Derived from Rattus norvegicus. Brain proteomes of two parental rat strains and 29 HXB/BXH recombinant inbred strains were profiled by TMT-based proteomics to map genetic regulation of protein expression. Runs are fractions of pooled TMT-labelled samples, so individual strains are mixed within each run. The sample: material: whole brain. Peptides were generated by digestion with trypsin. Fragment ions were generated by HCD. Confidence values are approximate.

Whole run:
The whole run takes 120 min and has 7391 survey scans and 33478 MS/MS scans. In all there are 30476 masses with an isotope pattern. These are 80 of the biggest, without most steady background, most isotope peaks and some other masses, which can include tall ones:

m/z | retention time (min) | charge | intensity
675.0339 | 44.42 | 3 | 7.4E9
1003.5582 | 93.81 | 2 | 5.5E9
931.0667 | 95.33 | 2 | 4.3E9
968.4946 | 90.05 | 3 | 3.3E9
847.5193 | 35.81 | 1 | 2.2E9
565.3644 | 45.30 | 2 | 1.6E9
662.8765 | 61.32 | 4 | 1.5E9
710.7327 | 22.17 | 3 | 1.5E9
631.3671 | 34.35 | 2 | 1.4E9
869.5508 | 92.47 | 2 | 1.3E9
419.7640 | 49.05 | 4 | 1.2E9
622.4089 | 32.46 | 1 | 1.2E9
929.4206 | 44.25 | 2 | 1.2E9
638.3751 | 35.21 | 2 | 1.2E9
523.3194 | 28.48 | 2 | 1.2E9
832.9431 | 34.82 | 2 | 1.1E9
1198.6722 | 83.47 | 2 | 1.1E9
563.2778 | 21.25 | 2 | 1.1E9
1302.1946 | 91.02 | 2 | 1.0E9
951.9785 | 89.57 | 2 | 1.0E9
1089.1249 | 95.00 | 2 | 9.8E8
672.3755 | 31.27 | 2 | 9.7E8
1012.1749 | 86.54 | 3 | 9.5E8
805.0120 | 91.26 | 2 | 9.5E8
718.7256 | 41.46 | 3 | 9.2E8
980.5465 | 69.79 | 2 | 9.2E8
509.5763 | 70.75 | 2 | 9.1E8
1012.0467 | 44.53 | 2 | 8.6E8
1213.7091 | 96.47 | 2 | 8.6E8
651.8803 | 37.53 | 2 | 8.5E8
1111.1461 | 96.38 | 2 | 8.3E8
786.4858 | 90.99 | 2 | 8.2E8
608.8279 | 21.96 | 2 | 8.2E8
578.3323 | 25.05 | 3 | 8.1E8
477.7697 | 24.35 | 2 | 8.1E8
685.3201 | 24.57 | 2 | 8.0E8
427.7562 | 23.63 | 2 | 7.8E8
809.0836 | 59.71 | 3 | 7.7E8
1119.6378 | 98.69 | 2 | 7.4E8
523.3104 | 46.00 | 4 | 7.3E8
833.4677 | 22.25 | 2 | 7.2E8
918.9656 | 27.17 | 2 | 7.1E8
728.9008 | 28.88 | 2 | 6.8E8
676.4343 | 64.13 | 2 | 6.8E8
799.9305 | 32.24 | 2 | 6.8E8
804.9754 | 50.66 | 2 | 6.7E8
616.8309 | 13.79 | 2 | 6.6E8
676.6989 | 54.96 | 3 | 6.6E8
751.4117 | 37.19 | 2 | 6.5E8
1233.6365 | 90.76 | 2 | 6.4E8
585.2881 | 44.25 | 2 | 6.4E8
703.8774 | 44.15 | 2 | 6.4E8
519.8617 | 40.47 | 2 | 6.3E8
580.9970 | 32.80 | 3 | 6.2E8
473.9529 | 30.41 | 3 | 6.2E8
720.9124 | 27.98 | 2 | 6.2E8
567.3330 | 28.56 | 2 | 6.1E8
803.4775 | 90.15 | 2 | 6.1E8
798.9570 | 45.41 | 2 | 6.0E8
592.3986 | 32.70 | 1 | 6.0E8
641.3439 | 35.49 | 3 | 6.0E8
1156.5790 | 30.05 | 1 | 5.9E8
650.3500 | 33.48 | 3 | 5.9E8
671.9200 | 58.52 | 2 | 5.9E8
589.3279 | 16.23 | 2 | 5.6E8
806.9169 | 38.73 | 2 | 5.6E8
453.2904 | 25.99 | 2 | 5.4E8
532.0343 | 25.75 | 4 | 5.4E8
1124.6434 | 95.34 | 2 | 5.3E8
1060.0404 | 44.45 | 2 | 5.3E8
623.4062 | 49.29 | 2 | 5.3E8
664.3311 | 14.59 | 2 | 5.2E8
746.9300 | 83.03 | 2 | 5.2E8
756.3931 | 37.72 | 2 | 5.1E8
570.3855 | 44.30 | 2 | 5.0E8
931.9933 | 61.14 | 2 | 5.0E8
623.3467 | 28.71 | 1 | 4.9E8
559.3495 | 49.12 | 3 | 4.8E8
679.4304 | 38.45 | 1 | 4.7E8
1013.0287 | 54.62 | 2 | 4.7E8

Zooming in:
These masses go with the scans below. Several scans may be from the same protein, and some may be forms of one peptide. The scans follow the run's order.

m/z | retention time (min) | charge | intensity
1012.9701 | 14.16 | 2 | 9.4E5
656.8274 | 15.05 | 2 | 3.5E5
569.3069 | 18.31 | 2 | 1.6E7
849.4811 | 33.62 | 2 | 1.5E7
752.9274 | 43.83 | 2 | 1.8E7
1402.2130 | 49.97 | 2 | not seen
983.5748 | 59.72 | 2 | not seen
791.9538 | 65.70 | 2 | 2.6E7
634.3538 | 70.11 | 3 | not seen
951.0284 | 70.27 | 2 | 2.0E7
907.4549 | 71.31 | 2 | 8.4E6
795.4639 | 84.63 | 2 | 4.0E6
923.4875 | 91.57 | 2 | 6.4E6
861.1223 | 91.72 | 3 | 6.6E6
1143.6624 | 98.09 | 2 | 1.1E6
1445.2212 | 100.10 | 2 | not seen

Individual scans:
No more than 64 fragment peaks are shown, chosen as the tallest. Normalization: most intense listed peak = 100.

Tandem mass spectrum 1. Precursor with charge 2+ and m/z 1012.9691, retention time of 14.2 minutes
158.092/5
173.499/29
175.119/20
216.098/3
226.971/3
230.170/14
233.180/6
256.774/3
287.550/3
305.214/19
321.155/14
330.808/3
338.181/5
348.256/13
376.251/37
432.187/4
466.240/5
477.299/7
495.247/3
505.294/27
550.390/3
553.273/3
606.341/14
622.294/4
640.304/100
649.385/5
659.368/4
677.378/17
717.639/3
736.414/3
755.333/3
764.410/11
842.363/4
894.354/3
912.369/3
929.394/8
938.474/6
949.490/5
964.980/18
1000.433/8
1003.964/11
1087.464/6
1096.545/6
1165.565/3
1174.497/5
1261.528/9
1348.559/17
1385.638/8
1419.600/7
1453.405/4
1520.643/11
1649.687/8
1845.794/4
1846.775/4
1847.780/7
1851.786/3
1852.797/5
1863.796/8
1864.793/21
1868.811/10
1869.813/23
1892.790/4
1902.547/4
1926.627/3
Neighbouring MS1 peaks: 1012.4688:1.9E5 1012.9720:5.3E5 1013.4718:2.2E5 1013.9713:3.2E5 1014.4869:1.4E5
Proposed sequence: [+304.2071]-AETASSSSASSDSSQYR
Match confidence: 99%
Other contenders: -
Protein: Phospholipid phosphatase-related protein type 3 (Plppr3, Q7TMB0)
Fragment assignments: 158.092 y1-17; 175.119 y1; 216.098 int(SQ); 305.214 whole tag; 321.155 y2-17; 338.181 y2; 348.256 a1; 376.251 b1; 466.240 y3; 477.299 a2; 505.294 b2; 553.273 y4; 606.341 b3; 622.294 y5-18; 640.304 y5; 649.385 a4; 659.368 b4-18; 677.378 b4; 736.414 a5; 755.333 y6; 764.410 b5; 842.363 y7; 912.369 y8-17; 929.394 y8; 938.474 b7; 1000.433 y9; 1003.964 precursor-18^2+; 1087.464 y10; 1096.545 b9; 1165.565 b10-18; 1174.497 y11; 1261.528 y12; 1348.559 y13; 1385.638 b12; 1419.600 y14; 1520.643 y15; 1649.687 y16

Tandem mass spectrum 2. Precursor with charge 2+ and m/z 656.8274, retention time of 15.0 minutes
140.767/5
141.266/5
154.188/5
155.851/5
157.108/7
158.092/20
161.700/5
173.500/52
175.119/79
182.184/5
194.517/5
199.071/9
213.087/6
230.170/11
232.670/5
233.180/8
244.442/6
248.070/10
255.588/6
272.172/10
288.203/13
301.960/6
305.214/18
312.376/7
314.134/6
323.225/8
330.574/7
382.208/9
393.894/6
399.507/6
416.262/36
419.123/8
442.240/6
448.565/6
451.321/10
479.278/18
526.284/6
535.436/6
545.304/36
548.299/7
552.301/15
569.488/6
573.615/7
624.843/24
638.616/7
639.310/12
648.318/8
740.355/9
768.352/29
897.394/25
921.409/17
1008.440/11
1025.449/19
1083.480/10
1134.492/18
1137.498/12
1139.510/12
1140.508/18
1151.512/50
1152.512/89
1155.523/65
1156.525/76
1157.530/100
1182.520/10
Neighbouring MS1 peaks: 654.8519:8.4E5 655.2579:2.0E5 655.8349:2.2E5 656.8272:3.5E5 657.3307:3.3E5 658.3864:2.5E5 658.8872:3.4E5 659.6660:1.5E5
Proposed sequence: [+304.2071]-SSC[+57.0215]EEQLR
Match confidence: 99%
Other contenders: -
Protein: RING-type E3 ubiquitin transferase (Rc3h2, A6JET0)
Fragment assignments: 157.108 y1-18; 158.092 y1-17; 175.119 y1; 288.203 y2; 305.214 whole tag; 416.262 y3; 419.123 int(C[+57.0215]EE); 479.278 b2; 545.304 y4; 639.310 b3; 648.318 precursor-17^2+; 740.355 a4; 768.352 b4; 897.394 b5; 921.409 y7; 1025.449 b6

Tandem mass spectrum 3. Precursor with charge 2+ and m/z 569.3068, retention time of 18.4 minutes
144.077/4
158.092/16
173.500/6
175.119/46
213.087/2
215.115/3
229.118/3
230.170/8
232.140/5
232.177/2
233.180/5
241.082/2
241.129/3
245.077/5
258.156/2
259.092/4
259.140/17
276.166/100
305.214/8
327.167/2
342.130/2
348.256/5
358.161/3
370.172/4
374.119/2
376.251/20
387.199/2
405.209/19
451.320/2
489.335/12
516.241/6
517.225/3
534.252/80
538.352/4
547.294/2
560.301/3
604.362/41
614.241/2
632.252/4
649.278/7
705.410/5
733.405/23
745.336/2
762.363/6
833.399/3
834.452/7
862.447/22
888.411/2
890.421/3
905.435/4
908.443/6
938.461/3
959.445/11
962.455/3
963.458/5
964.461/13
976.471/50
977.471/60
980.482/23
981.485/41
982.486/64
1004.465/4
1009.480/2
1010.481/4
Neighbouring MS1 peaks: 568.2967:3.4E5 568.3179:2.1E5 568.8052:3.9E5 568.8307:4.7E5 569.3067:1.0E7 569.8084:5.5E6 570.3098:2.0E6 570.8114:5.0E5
Proposed sequence: [+304.2071]-ALDEETR
Match confidence: 95%
Other contenders: [+304.2071]-AIDEETR, probability 5%
These differ only by I and L, which have the same mass.
Protein: Myosin heavy chain 11 (Myh11, A0A8I5ZNN9)
Fragment assignments for the first candidate: 158.092 y1-17; 175.119 y1; 229.118 int(LD); 241.082 int(EE-18); 245.077 int(DE); 258.156 y2-18; 259.092 int(EE); 259.140 y2-17; 276.166 y2; 305.214 whole tag; 348.256 a1; 358.161 int(LDE); 374.119 int(DEE); 376.251 b1; 387.199 y3-18; 405.209 y3; 489.335 b2; 516.241 y4-18; 517.225 y4-17; 534.252 y4; 560.301 precursor-18^2+; 604.362 b3; 632.252 y5-17; 649.278 y5; 705.410 a4; 733.405 b4; 745.336 y6-17; 762.363 y6; 834.452 a5; 862.447 b5

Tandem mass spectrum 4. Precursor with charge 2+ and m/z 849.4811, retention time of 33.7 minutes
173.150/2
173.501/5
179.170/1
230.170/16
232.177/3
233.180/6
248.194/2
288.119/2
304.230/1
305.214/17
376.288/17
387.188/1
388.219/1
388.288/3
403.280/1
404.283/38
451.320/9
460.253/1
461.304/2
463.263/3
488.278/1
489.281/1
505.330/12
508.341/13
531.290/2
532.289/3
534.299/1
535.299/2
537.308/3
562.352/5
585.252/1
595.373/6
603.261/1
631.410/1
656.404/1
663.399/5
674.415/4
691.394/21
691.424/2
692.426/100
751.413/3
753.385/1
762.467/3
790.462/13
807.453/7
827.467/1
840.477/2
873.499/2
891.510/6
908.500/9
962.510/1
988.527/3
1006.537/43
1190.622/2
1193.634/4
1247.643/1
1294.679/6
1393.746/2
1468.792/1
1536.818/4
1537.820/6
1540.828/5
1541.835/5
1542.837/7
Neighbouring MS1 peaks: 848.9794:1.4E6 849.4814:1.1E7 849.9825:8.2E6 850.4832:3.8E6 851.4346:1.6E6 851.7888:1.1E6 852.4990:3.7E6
Proposed sequence: [+304.2071]-VTGEVTDPSGK[+304.2071]
Match confidence: 99%
Other contenders: -
Protein: Oxysterol-binding protein (Osbp, D4A9D8)
Fragment assignments: 288.119 int(TGE); 305.214 whole tag; 376.288 a1; 387.188 int(TGEV); 404.283 b1; 451.320 y1; 505.330 b2; 508.341 y2; 562.352 b3; 595.373 y3; 663.399 a4; 674.415 y4-18; 691.394 b4; 692.426 y4; 762.467 a5; 790.462 b5; 807.453 y5; 840.477 precursor-18^2+; 873.499 b6-18; 891.510 b6; 908.500 y6; 988.527 b7-18; 1006.537 b7; 1190.622 b9; 1193.634 y9; 1247.643 b10; 1294.679 y10

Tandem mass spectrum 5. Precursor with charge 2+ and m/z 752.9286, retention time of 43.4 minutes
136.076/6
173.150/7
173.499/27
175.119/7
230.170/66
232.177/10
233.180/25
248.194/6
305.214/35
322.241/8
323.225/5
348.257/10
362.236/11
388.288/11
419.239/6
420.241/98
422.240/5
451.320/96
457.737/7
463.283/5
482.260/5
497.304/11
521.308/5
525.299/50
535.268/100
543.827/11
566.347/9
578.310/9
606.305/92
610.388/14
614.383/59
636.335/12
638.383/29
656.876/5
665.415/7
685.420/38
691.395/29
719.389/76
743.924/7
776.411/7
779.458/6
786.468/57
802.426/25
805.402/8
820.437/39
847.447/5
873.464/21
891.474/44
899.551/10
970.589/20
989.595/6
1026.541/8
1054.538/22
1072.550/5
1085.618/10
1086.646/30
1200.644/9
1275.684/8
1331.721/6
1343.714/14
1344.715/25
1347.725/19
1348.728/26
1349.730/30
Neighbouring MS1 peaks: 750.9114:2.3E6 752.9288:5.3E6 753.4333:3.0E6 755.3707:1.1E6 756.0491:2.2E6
Proposed sequence: [+304.2071]-DDAITAYK[+304.2071]
Match confidence: 99%
Other contenders: -
Protein: Polymerase delta-interacting protein 3 (Poldip3, A6HT84)
Fragment assignments: 136.076 imm Y; 305.214 whole tag; 420.241 b1; 451.320 y1; 535.268 b2; 578.310 a3; 606.305 b3; 614.383 y2; 685.420 y3; 691.395 a4; 719.389 b4; 743.924 precursor-18^2+; 786.468 y4; 802.426 b5-18; 820.437 b5; 873.464 b6-18; 891.474 b6; 899.551 y5; 970.589 y6; 1026.541 a7; 1054.538 b7; 1085.618 y7
Another precursor seems to contribute: [+304.2071]-DPPLNVDK[+304.2071], 2+, precursor 753.44. Ions: 566.347 y2; 665.415 y3; 779.458 y4; 989.595 y6; 1086.646 y7

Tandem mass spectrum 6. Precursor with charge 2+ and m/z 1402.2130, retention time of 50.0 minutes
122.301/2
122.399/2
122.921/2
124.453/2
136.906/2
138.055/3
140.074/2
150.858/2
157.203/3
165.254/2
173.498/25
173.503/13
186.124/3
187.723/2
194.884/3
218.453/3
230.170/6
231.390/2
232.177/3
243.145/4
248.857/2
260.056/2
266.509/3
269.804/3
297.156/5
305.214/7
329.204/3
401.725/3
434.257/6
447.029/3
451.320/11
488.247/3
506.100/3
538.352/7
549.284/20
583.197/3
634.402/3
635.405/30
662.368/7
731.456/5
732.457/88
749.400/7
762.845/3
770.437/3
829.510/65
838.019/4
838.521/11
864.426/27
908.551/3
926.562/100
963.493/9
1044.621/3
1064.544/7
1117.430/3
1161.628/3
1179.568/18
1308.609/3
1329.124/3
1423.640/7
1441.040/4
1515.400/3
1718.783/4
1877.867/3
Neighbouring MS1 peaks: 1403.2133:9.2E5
Proposed sequence: [+304.2071]-EDLSDVTDEDTGPAQPPPPSK[+304.2071]
Match confidence: 99%
Other contenders: -
Protein: Rab-like protein 6 (Rabl6, A6JT87)
Fragment assignments: 297.156 int(PAQ); 305.214 whole tag; 434.257 b1; 451.320 y1; 538.352 y2; 549.284 b2; 635.405 y3; 662.368 b3; 732.457 y4; 749.400 b4; 829.510 y5; 864.426 b5; 908.551 y6-18; 926.562 y6; 963.493 b6; 1064.544 b7; 1179.568 b8; 1308.609 b9; 1423.640 b10; 1877.867 b15

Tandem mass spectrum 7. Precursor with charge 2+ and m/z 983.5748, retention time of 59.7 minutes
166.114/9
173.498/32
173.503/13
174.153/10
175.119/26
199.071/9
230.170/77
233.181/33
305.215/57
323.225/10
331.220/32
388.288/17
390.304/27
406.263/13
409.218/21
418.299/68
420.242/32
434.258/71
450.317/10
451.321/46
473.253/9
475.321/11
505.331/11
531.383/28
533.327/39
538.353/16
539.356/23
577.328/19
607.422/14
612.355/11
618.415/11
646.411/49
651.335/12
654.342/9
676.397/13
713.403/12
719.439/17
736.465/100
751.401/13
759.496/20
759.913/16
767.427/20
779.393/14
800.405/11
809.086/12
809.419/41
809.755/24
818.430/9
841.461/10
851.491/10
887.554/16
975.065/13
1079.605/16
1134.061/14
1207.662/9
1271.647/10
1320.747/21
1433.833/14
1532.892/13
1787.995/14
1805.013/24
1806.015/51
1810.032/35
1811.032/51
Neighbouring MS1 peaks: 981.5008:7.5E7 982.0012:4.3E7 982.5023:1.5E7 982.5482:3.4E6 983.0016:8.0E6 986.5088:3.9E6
Proposed sequence: [+304.2071]-EVLLQVEDERK[+304.2071]
Match confidence: 99%
Other contenders: -
Protein: Myosin heavy chain 11 (Myh11, A0A8I5ZNN9)
Fragment assignments: 305.215 whole tag; 406.263 a1; 434.258 b1; 451.321 y1; 505.331 a2; 533.327 b2; 607.422 y2; 618.415 a3; 646.411 b3; 719.439 y3-17; 736.465 y3; 759.496 b4; 851.491 y4; 887.554 b5; 975.065 precursor-17^2+; 1079.605 y6; 1207.662 y7; 1320.747 y8; 1433.833 y9; 1532.892 y10

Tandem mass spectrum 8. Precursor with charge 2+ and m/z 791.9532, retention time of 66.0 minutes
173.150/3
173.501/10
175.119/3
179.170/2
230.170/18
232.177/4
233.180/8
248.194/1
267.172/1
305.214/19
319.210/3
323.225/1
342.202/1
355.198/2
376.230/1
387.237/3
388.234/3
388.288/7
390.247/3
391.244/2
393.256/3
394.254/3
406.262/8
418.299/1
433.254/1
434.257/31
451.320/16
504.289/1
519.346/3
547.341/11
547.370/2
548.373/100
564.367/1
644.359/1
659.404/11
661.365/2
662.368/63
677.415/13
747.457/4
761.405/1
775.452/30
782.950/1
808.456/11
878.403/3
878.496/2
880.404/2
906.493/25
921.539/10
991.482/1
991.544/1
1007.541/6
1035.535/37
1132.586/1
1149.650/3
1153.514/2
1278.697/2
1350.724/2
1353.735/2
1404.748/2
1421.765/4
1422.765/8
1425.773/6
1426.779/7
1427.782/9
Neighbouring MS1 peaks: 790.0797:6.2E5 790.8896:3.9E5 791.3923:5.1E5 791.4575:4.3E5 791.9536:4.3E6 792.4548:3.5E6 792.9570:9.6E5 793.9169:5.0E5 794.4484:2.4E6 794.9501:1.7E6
Proposed sequence: [+304.2071]-ELDIMEPK[+304.2071]
Match confidence: 99%
Other contenders: -
Protein: 26S proteasome non-ATPase regulatory subunit 2 (Psmd2, Q4FZT9)
Fragment assignments: 305.214 whole tag; 342.202 int(LDI); 406.262 a1; 434.257 b1; 451.320 y1; 519.346 a2; 547.341 b2; 548.373 y2; 644.359 b3-18; 659.404 y3-18; 662.368 b3; 677.415 y3; 747.457 a4; 775.452 b4; 782.950 precursor-18^2+; 808.456 y4; 878.496 a5; 906.493 b5; 921.539 y5; 1007.541 a6; 1035.535 b6; 1132.586 b7; 1149.650 y7

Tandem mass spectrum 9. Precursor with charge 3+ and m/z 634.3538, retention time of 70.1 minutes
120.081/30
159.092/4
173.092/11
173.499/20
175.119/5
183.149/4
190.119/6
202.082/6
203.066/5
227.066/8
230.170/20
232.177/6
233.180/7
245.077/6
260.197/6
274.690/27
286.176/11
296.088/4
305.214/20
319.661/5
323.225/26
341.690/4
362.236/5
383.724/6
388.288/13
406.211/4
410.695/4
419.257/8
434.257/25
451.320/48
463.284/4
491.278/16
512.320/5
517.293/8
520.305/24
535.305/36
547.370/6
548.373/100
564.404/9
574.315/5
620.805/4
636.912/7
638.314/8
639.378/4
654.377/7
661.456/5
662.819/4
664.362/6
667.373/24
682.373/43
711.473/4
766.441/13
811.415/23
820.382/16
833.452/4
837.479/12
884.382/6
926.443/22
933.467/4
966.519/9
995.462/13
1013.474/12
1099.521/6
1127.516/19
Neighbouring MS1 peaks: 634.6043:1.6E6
Proposed sequence: [+304.2071]-ETFEDSNLLPK[+304.2071]
Match confidence: 99%
Other contenders: -
Protein: Asparagine synthetase [glutamine-hydrolyzing] (Asns, P49088)
Fragment assignments: 120.081 imm F; 202.082 int(SN); 203.066 int(DS); 227.066 int(ED-18); 245.077 int(ED); 274.690 y2^2+; 305.214 whole tag; 434.257 b1; 451.320 y1; 517.293 b2-18; 535.305 b2; 548.373 y2; 654.377 a3; 661.456 y3; 664.362 b3-18; 682.373 b3; 811.415 b4; 926.443 b5; 995.462 b6-18; 1013.474 b6; 1099.521 a7; 1127.516 b7

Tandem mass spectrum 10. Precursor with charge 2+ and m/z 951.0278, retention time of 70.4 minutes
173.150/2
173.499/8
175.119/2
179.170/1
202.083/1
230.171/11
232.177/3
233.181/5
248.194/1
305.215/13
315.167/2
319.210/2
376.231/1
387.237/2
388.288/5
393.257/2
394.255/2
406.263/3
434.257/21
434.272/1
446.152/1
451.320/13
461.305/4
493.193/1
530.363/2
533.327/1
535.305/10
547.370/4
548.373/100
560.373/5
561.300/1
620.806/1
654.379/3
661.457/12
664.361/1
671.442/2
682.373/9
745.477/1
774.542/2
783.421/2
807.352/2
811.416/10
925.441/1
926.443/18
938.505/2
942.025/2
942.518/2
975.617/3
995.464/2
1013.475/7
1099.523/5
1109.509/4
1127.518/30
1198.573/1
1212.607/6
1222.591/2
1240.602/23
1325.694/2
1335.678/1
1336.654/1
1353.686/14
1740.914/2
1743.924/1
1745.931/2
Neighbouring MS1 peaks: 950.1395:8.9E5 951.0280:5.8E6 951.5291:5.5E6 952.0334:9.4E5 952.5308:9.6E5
Same neutral mass as scan 9, at another charge and at about the same time. Shared peaks include scan 9's b3, b4, b5, b6, b7, y1, y2 and y3.
Proposed sequence: [+304.2071]-ETFEDSNLLPK[+304.2071]
Match confidence: 99%
Other contenders: -
Protein: Asparagine synthetase [glutamine-hydrolyzing] (Asns, P49088)
Fragment assignments: 202.083 int(SN); 305.215 whole tag; 315.167 int(SNL); 406.263 a1; 434.257 b1; 446.152 int(EDSN); 451.320 y1; 493.193 int(TFED); 530.363 y2-18; 535.305 b2; 548.373 y2; 654.379 a3; 661.457 y3; 664.361 b3-18; 682.373 b3; 774.542 y4; 783.421 a4; 811.416 b4; 926.443 b5; 942.025 precursor-18^2+; 942.518 precursor-17^2+; 975.617 y6; 995.464 b6-18; 1013.475 b6; 1099.523 a7; 1109.509 b7-18; 1127.518 b7; 1212.607 a8; 1222.591 b8-18; 1240.602 b8; 1325.694 a9; 1335.678 b9-18; 1336.654 b9-17; 1353.686 b9

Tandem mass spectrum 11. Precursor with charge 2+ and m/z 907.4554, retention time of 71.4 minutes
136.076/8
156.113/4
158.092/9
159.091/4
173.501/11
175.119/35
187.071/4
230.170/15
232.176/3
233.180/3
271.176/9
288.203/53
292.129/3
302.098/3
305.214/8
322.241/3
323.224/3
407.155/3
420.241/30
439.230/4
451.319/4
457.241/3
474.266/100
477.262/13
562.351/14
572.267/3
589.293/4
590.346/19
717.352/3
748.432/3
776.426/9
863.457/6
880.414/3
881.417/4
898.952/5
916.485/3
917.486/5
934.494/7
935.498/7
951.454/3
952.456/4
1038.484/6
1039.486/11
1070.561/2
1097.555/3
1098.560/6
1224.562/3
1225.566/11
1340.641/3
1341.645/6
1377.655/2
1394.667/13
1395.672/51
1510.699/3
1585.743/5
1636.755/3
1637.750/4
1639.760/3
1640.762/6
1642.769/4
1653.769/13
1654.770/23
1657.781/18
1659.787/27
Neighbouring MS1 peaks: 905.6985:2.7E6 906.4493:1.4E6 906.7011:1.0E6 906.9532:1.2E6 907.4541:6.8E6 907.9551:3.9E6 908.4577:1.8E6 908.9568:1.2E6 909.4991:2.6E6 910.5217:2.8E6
Proposed sequence: [+304.2071]-DGLWSAYQDGELR
Match confidence: 99%
Other contenders: -
Protein: Neuronal pentraxin receptor (Nptxr, O35764)
Fragment assignments: 136.076 imm Y; 158.092 y1-17; 159.091 imm W; 175.119 y1; 187.071 int(GE); 271.176 y2-17; 288.203 y2; 292.129 int(YQ); 302.098 int(DGE); 305.214 whole tag; 407.155 int(YQD); 420.241 b1; 457.241 y4-17; 474.266 y4; 477.262 b2; 562.351 a3; 572.267 y5-17; 589.293 y5; 590.346 b3; 717.352 y6; 748.432 a4; 776.426 b4; 863.457 b5; 880.414 y7; 916.485 b6-18; 934.494 b6; 935.498 b6 iso1; 951.454 y8; 1038.484 y9; 1097.555 b7; 1224.562 y10; 1340.641 b9; 1394.667 y12

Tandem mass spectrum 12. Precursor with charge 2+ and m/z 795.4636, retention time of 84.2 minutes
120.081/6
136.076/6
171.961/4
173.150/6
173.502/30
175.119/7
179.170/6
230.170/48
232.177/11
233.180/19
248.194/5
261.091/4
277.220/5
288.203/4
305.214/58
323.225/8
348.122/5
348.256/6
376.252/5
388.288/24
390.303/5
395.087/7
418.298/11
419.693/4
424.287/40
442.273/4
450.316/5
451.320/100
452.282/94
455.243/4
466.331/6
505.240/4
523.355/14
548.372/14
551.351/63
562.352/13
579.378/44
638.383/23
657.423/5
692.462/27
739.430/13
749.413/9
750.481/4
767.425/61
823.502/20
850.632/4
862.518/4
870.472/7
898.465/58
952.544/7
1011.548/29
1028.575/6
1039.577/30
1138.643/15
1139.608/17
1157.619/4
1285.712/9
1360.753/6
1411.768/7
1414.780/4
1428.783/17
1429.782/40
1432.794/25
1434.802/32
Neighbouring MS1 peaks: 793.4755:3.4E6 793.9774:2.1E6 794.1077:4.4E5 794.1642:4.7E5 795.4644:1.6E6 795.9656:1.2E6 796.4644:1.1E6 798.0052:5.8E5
Proposed sequence: [+304.2071]-FVSEMLQK[+304.2071]
Match confidence: 99%
Other contenders: -
Protein: Guanine deaminase (Gda, Q9WTT6)
Fragment assignments: 120.081 imm F; 261.091 int(EM); 305.214 whole tag; 348.122 int(SEM); 424.287 a1; 451.320 y1; 452.282 b1; 523.355 a2; 551.351 b2; 562.352 y2-17; 579.378 y2; 638.383 b3; 692.462 y3; 739.430 a4; 749.413 b4-18; 767.425 b4; 823.502 y4; 870.472 a5; 898.465 b5; 952.544 y5; 1011.548 b6; 1039.577 y6; 1138.643 y7; 1139.608 b7

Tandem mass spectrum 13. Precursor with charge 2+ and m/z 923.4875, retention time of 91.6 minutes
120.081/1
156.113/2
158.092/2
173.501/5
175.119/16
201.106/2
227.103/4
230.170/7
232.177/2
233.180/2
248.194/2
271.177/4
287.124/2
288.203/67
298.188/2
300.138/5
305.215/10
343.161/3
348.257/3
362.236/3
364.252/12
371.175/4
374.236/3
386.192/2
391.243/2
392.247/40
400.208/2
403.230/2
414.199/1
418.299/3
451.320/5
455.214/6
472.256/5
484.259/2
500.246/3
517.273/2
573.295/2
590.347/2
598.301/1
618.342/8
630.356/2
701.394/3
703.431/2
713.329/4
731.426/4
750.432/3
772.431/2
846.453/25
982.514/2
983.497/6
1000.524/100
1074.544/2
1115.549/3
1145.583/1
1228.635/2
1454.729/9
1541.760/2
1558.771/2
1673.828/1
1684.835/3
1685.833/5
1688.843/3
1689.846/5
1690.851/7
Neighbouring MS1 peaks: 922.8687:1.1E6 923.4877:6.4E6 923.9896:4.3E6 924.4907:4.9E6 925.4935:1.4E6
Proposed sequence: [+304.2071]-SPELDPMAALNDIR
Match confidence: 99%
Other contenders: -
Protein: N-chimaerin (Chn1, P30337)
Fragment assignments: 158.092 y1-17; 175.119 y1; 227.103 int(PE); 271.177 y2-17; 288.203 y2; 300.138 int(PMA); 305.215 whole tag; 343.161 int(LND); 364.252 a1; 371.175 int(PMAA); 392.247 b1; 403.230 y3; 414.199 int(ALND); 455.214 int(PELD); 484.259 int(PMAAL); 500.246 y4-17; 517.273 y4; 590.347 a3; 598.301 int(PMAALN); 618.342 b3; 630.356 y5; 701.394 y6; 703.431 a4; 731.426 b4; 772.431 y7; 846.453 b5; 982.514 y9-18; 983.497 y9-17; 1000.524 y9; 1074.544 b7; 1115.549 y10; 1145.583 b8; 1228.635 y11; 1454.729 y13; 1541.760 b12-17; 1558.771 b12

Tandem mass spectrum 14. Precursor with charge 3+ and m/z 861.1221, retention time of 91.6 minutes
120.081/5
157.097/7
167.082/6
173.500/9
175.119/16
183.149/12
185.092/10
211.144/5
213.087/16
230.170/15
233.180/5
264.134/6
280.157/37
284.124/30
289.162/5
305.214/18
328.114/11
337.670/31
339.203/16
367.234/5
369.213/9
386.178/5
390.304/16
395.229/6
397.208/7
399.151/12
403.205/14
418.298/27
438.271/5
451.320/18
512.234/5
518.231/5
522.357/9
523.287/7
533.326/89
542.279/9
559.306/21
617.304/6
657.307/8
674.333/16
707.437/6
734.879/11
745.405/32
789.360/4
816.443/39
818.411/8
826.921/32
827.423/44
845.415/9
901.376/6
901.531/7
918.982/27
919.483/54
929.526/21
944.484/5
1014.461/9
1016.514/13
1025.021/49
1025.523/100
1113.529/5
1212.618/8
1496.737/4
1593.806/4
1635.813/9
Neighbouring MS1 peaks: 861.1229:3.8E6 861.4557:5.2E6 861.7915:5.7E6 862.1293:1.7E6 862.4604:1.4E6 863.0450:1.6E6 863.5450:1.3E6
Proposed sequence: [+304.2071]-IDPDAIPSPIQVIEDDRNNR
Match confidence: 50%
Other contenders: [+304.2071]-LDPDAIPSPIQVIEDDRNNR, probability 50%
These differ only by I and L, which have the same mass.
Protein: SEC24 homolog C, COPII coat complex component (Sec24c, A0A0G2K626)
Fragment assignments for the first candidate: 157.097 int(PS-28); 167.082 int(PS-18); 175.119 y1; 183.149 int(IP-28); 185.092 int(PS); 211.144 int(IP); 213.087 int(DP); 280.157 y4^2+; 284.124 int(PDA); 289.162 y2; 305.214 whole tag; 328.114 int(DPD); 337.670 y5^2+; 339.203 int(PIQ); 369.213 int(AIPS); 386.178 y3-17; 390.304 a1; 395.229 int(IPSP); 397.208 int(PDAI); 399.151 int(DPDA); 403.205 y3; 418.298 b1; 438.271 int(PIQV); 523.287 int(PSPIQ); 533.326 b2; 542.279 y4-17; 559.306 y4; 657.307 y5-17; 674.333 y5; 734.879 y12^2+; 745.405 b4; 789.360 y6; 816.443 b5; 818.411 y14-17^2+; 826.921 y14^2+; 827.423 y14^2+ iso1; 901.376 y7-17; 901.531 a6; 918.982 y16^2+; 919.483 y16^2+ iso1; 929.526 b6; 1014.461 y8-17; 1016.514 y18-17^2+; 1025.021 y18^2+; 1025.523 y18^2+ iso1; 1113.529 y9-17; 1635.813 y14-17

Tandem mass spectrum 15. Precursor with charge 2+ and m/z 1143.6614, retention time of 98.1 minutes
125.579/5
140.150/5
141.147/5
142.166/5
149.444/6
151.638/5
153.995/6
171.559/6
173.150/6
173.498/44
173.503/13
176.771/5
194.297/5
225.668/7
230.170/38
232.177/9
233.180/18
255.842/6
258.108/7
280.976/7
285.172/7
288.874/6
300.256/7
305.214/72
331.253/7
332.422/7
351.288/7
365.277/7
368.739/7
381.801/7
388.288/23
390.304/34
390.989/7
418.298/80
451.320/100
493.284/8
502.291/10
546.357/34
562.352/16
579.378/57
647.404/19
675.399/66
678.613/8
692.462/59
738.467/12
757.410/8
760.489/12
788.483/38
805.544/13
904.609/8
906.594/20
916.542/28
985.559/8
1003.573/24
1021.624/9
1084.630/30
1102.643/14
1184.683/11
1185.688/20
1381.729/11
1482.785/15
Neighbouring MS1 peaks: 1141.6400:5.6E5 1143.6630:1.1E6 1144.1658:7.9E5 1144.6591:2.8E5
Proposed sequence: [+304.2071]-LQELQSVYDTILQK[+304.2071]
Match confidence: 99%
Other contenders: -
Protein: Spectrin repeat containing nuclear envelope protein 1 (Syne1, A0ABK0LEP2)
Fragment assignments: 258.108 int(QE); 305.214 whole tag; 390.304 a1; 418.298 b1; 451.320 y1; 546.357 b2; 562.352 y2-17; 579.378 y2; 647.404 a3; 675.399 b3; 692.462 y3; 760.489 a4; 788.483 b4; 805.544 y4; 906.594 y5; 916.542 b5; 985.559 b6-18; 1003.573 b6; 1021.624 y6; 1084.630 b7-18; 1102.643 b7; 1184.683 y7

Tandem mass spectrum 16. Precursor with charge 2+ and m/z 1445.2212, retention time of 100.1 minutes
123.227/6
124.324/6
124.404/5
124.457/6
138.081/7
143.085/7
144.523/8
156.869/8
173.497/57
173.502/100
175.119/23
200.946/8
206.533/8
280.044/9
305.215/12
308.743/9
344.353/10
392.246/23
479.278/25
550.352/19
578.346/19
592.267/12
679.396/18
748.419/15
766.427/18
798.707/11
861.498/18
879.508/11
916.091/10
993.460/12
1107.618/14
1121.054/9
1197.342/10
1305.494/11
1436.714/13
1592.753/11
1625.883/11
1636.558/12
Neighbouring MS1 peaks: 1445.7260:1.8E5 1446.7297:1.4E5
Proposed sequence: [+304.2071]-SSVTSLLDGLSQAFGEVSSQSGGTDR
Match confidence: 90%
Other contenders: -
Protein: Spectrin repeat containing nuclear envelope protein 1 (Syne1, A0ABK0LEP2)
Fragment assignments: 175.119 y1; 305.215 whole tag; 392.246 b1; 479.278 b2; 550.352 a3; 578.346 b3; 592.267 y6; 679.396 b4; 748.419 b5-18; 766.427 b5; 861.498 b6-18; 879.508 b6; 993.460 y10; 1107.618 b8; 1436.714 precursor-17^2+

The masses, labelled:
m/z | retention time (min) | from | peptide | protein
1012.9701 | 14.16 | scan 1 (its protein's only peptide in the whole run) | [+304.2071]-AETASSSSASSDSSQYR | Plppr3 (rests on one peptide)
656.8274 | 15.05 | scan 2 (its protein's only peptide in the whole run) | [+304.2071]-SSC[+57.0215]EEQLR | Rc3h2 (rests on one peptide)
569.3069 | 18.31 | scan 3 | [+304.2071]-ALDEETR | Myh11
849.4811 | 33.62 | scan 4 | [+304.2071]-VTGEVTDPSGK[+304.2071] | Osbp
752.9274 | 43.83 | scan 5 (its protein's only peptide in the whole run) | [+304.2071]-DDAITAYK[+304.2071] | Poldip3 (rests on one peptide)
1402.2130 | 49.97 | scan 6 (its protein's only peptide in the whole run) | [+304.2071]-EDLSDVTDEDTGPAQPPPPSK[+304.2071] | Rabl6 (rests on one peptide)
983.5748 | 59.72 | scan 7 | [+304.2071]-EVLLQVEDERK[+304.2071] | Myh11
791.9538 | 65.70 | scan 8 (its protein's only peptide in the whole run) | [+304.2071]-ELDIMEPK[+304.2071] | Psmd2 (rests on one peptide)
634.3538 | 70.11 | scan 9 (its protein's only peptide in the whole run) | [+304.2071]-ETFEDSNLLPK[+304.2071] | Asns (rests on one peptide)
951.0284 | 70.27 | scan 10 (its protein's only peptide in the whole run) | [+304.2071]-ETFEDSNLLPK[+304.2071] | Asns (rests on one peptide)
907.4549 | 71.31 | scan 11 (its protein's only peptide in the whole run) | [+304.2071]-DGLWSAYQDGELR | Nptxr (rests on one peptide)
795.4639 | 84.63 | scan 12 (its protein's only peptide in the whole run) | [+304.2071]-FVSEMLQK[+304.2071] | Gda (rests on one peptide)
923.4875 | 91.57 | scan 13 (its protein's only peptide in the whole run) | [+304.2071]-SPELDPMAALNDIR | Chn1 (rests on one peptide)
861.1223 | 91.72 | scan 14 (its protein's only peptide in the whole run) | [+304.2071]-IDPDAIPSPIQVIEDDRNNR (I or L uncertain) | Sec24c (rests on one peptide)
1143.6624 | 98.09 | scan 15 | [+304.2071]-LQELQSVYDTILQK[+304.2071] | Syne1
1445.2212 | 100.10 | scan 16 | [+304.2071]-SSVTSLLDGLSQAFGEVSSQSGGTDR | Syne1

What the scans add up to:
- Scans 3 and 7: 2 peptides of Myosin heavy chain 11 (Myh11, A0A8I5ZNN9). These scans cover residues 1189-1195 and 1860-1870 of its 1980 residues.
- Scans 15 and 16: 2 peptides of Spectrin repeat containing nuclear envelope protein 1 (Syne1, A0ABK0LEP2). These scans cover residues 4524-4537 and 6352-6377 of its 8820 residues.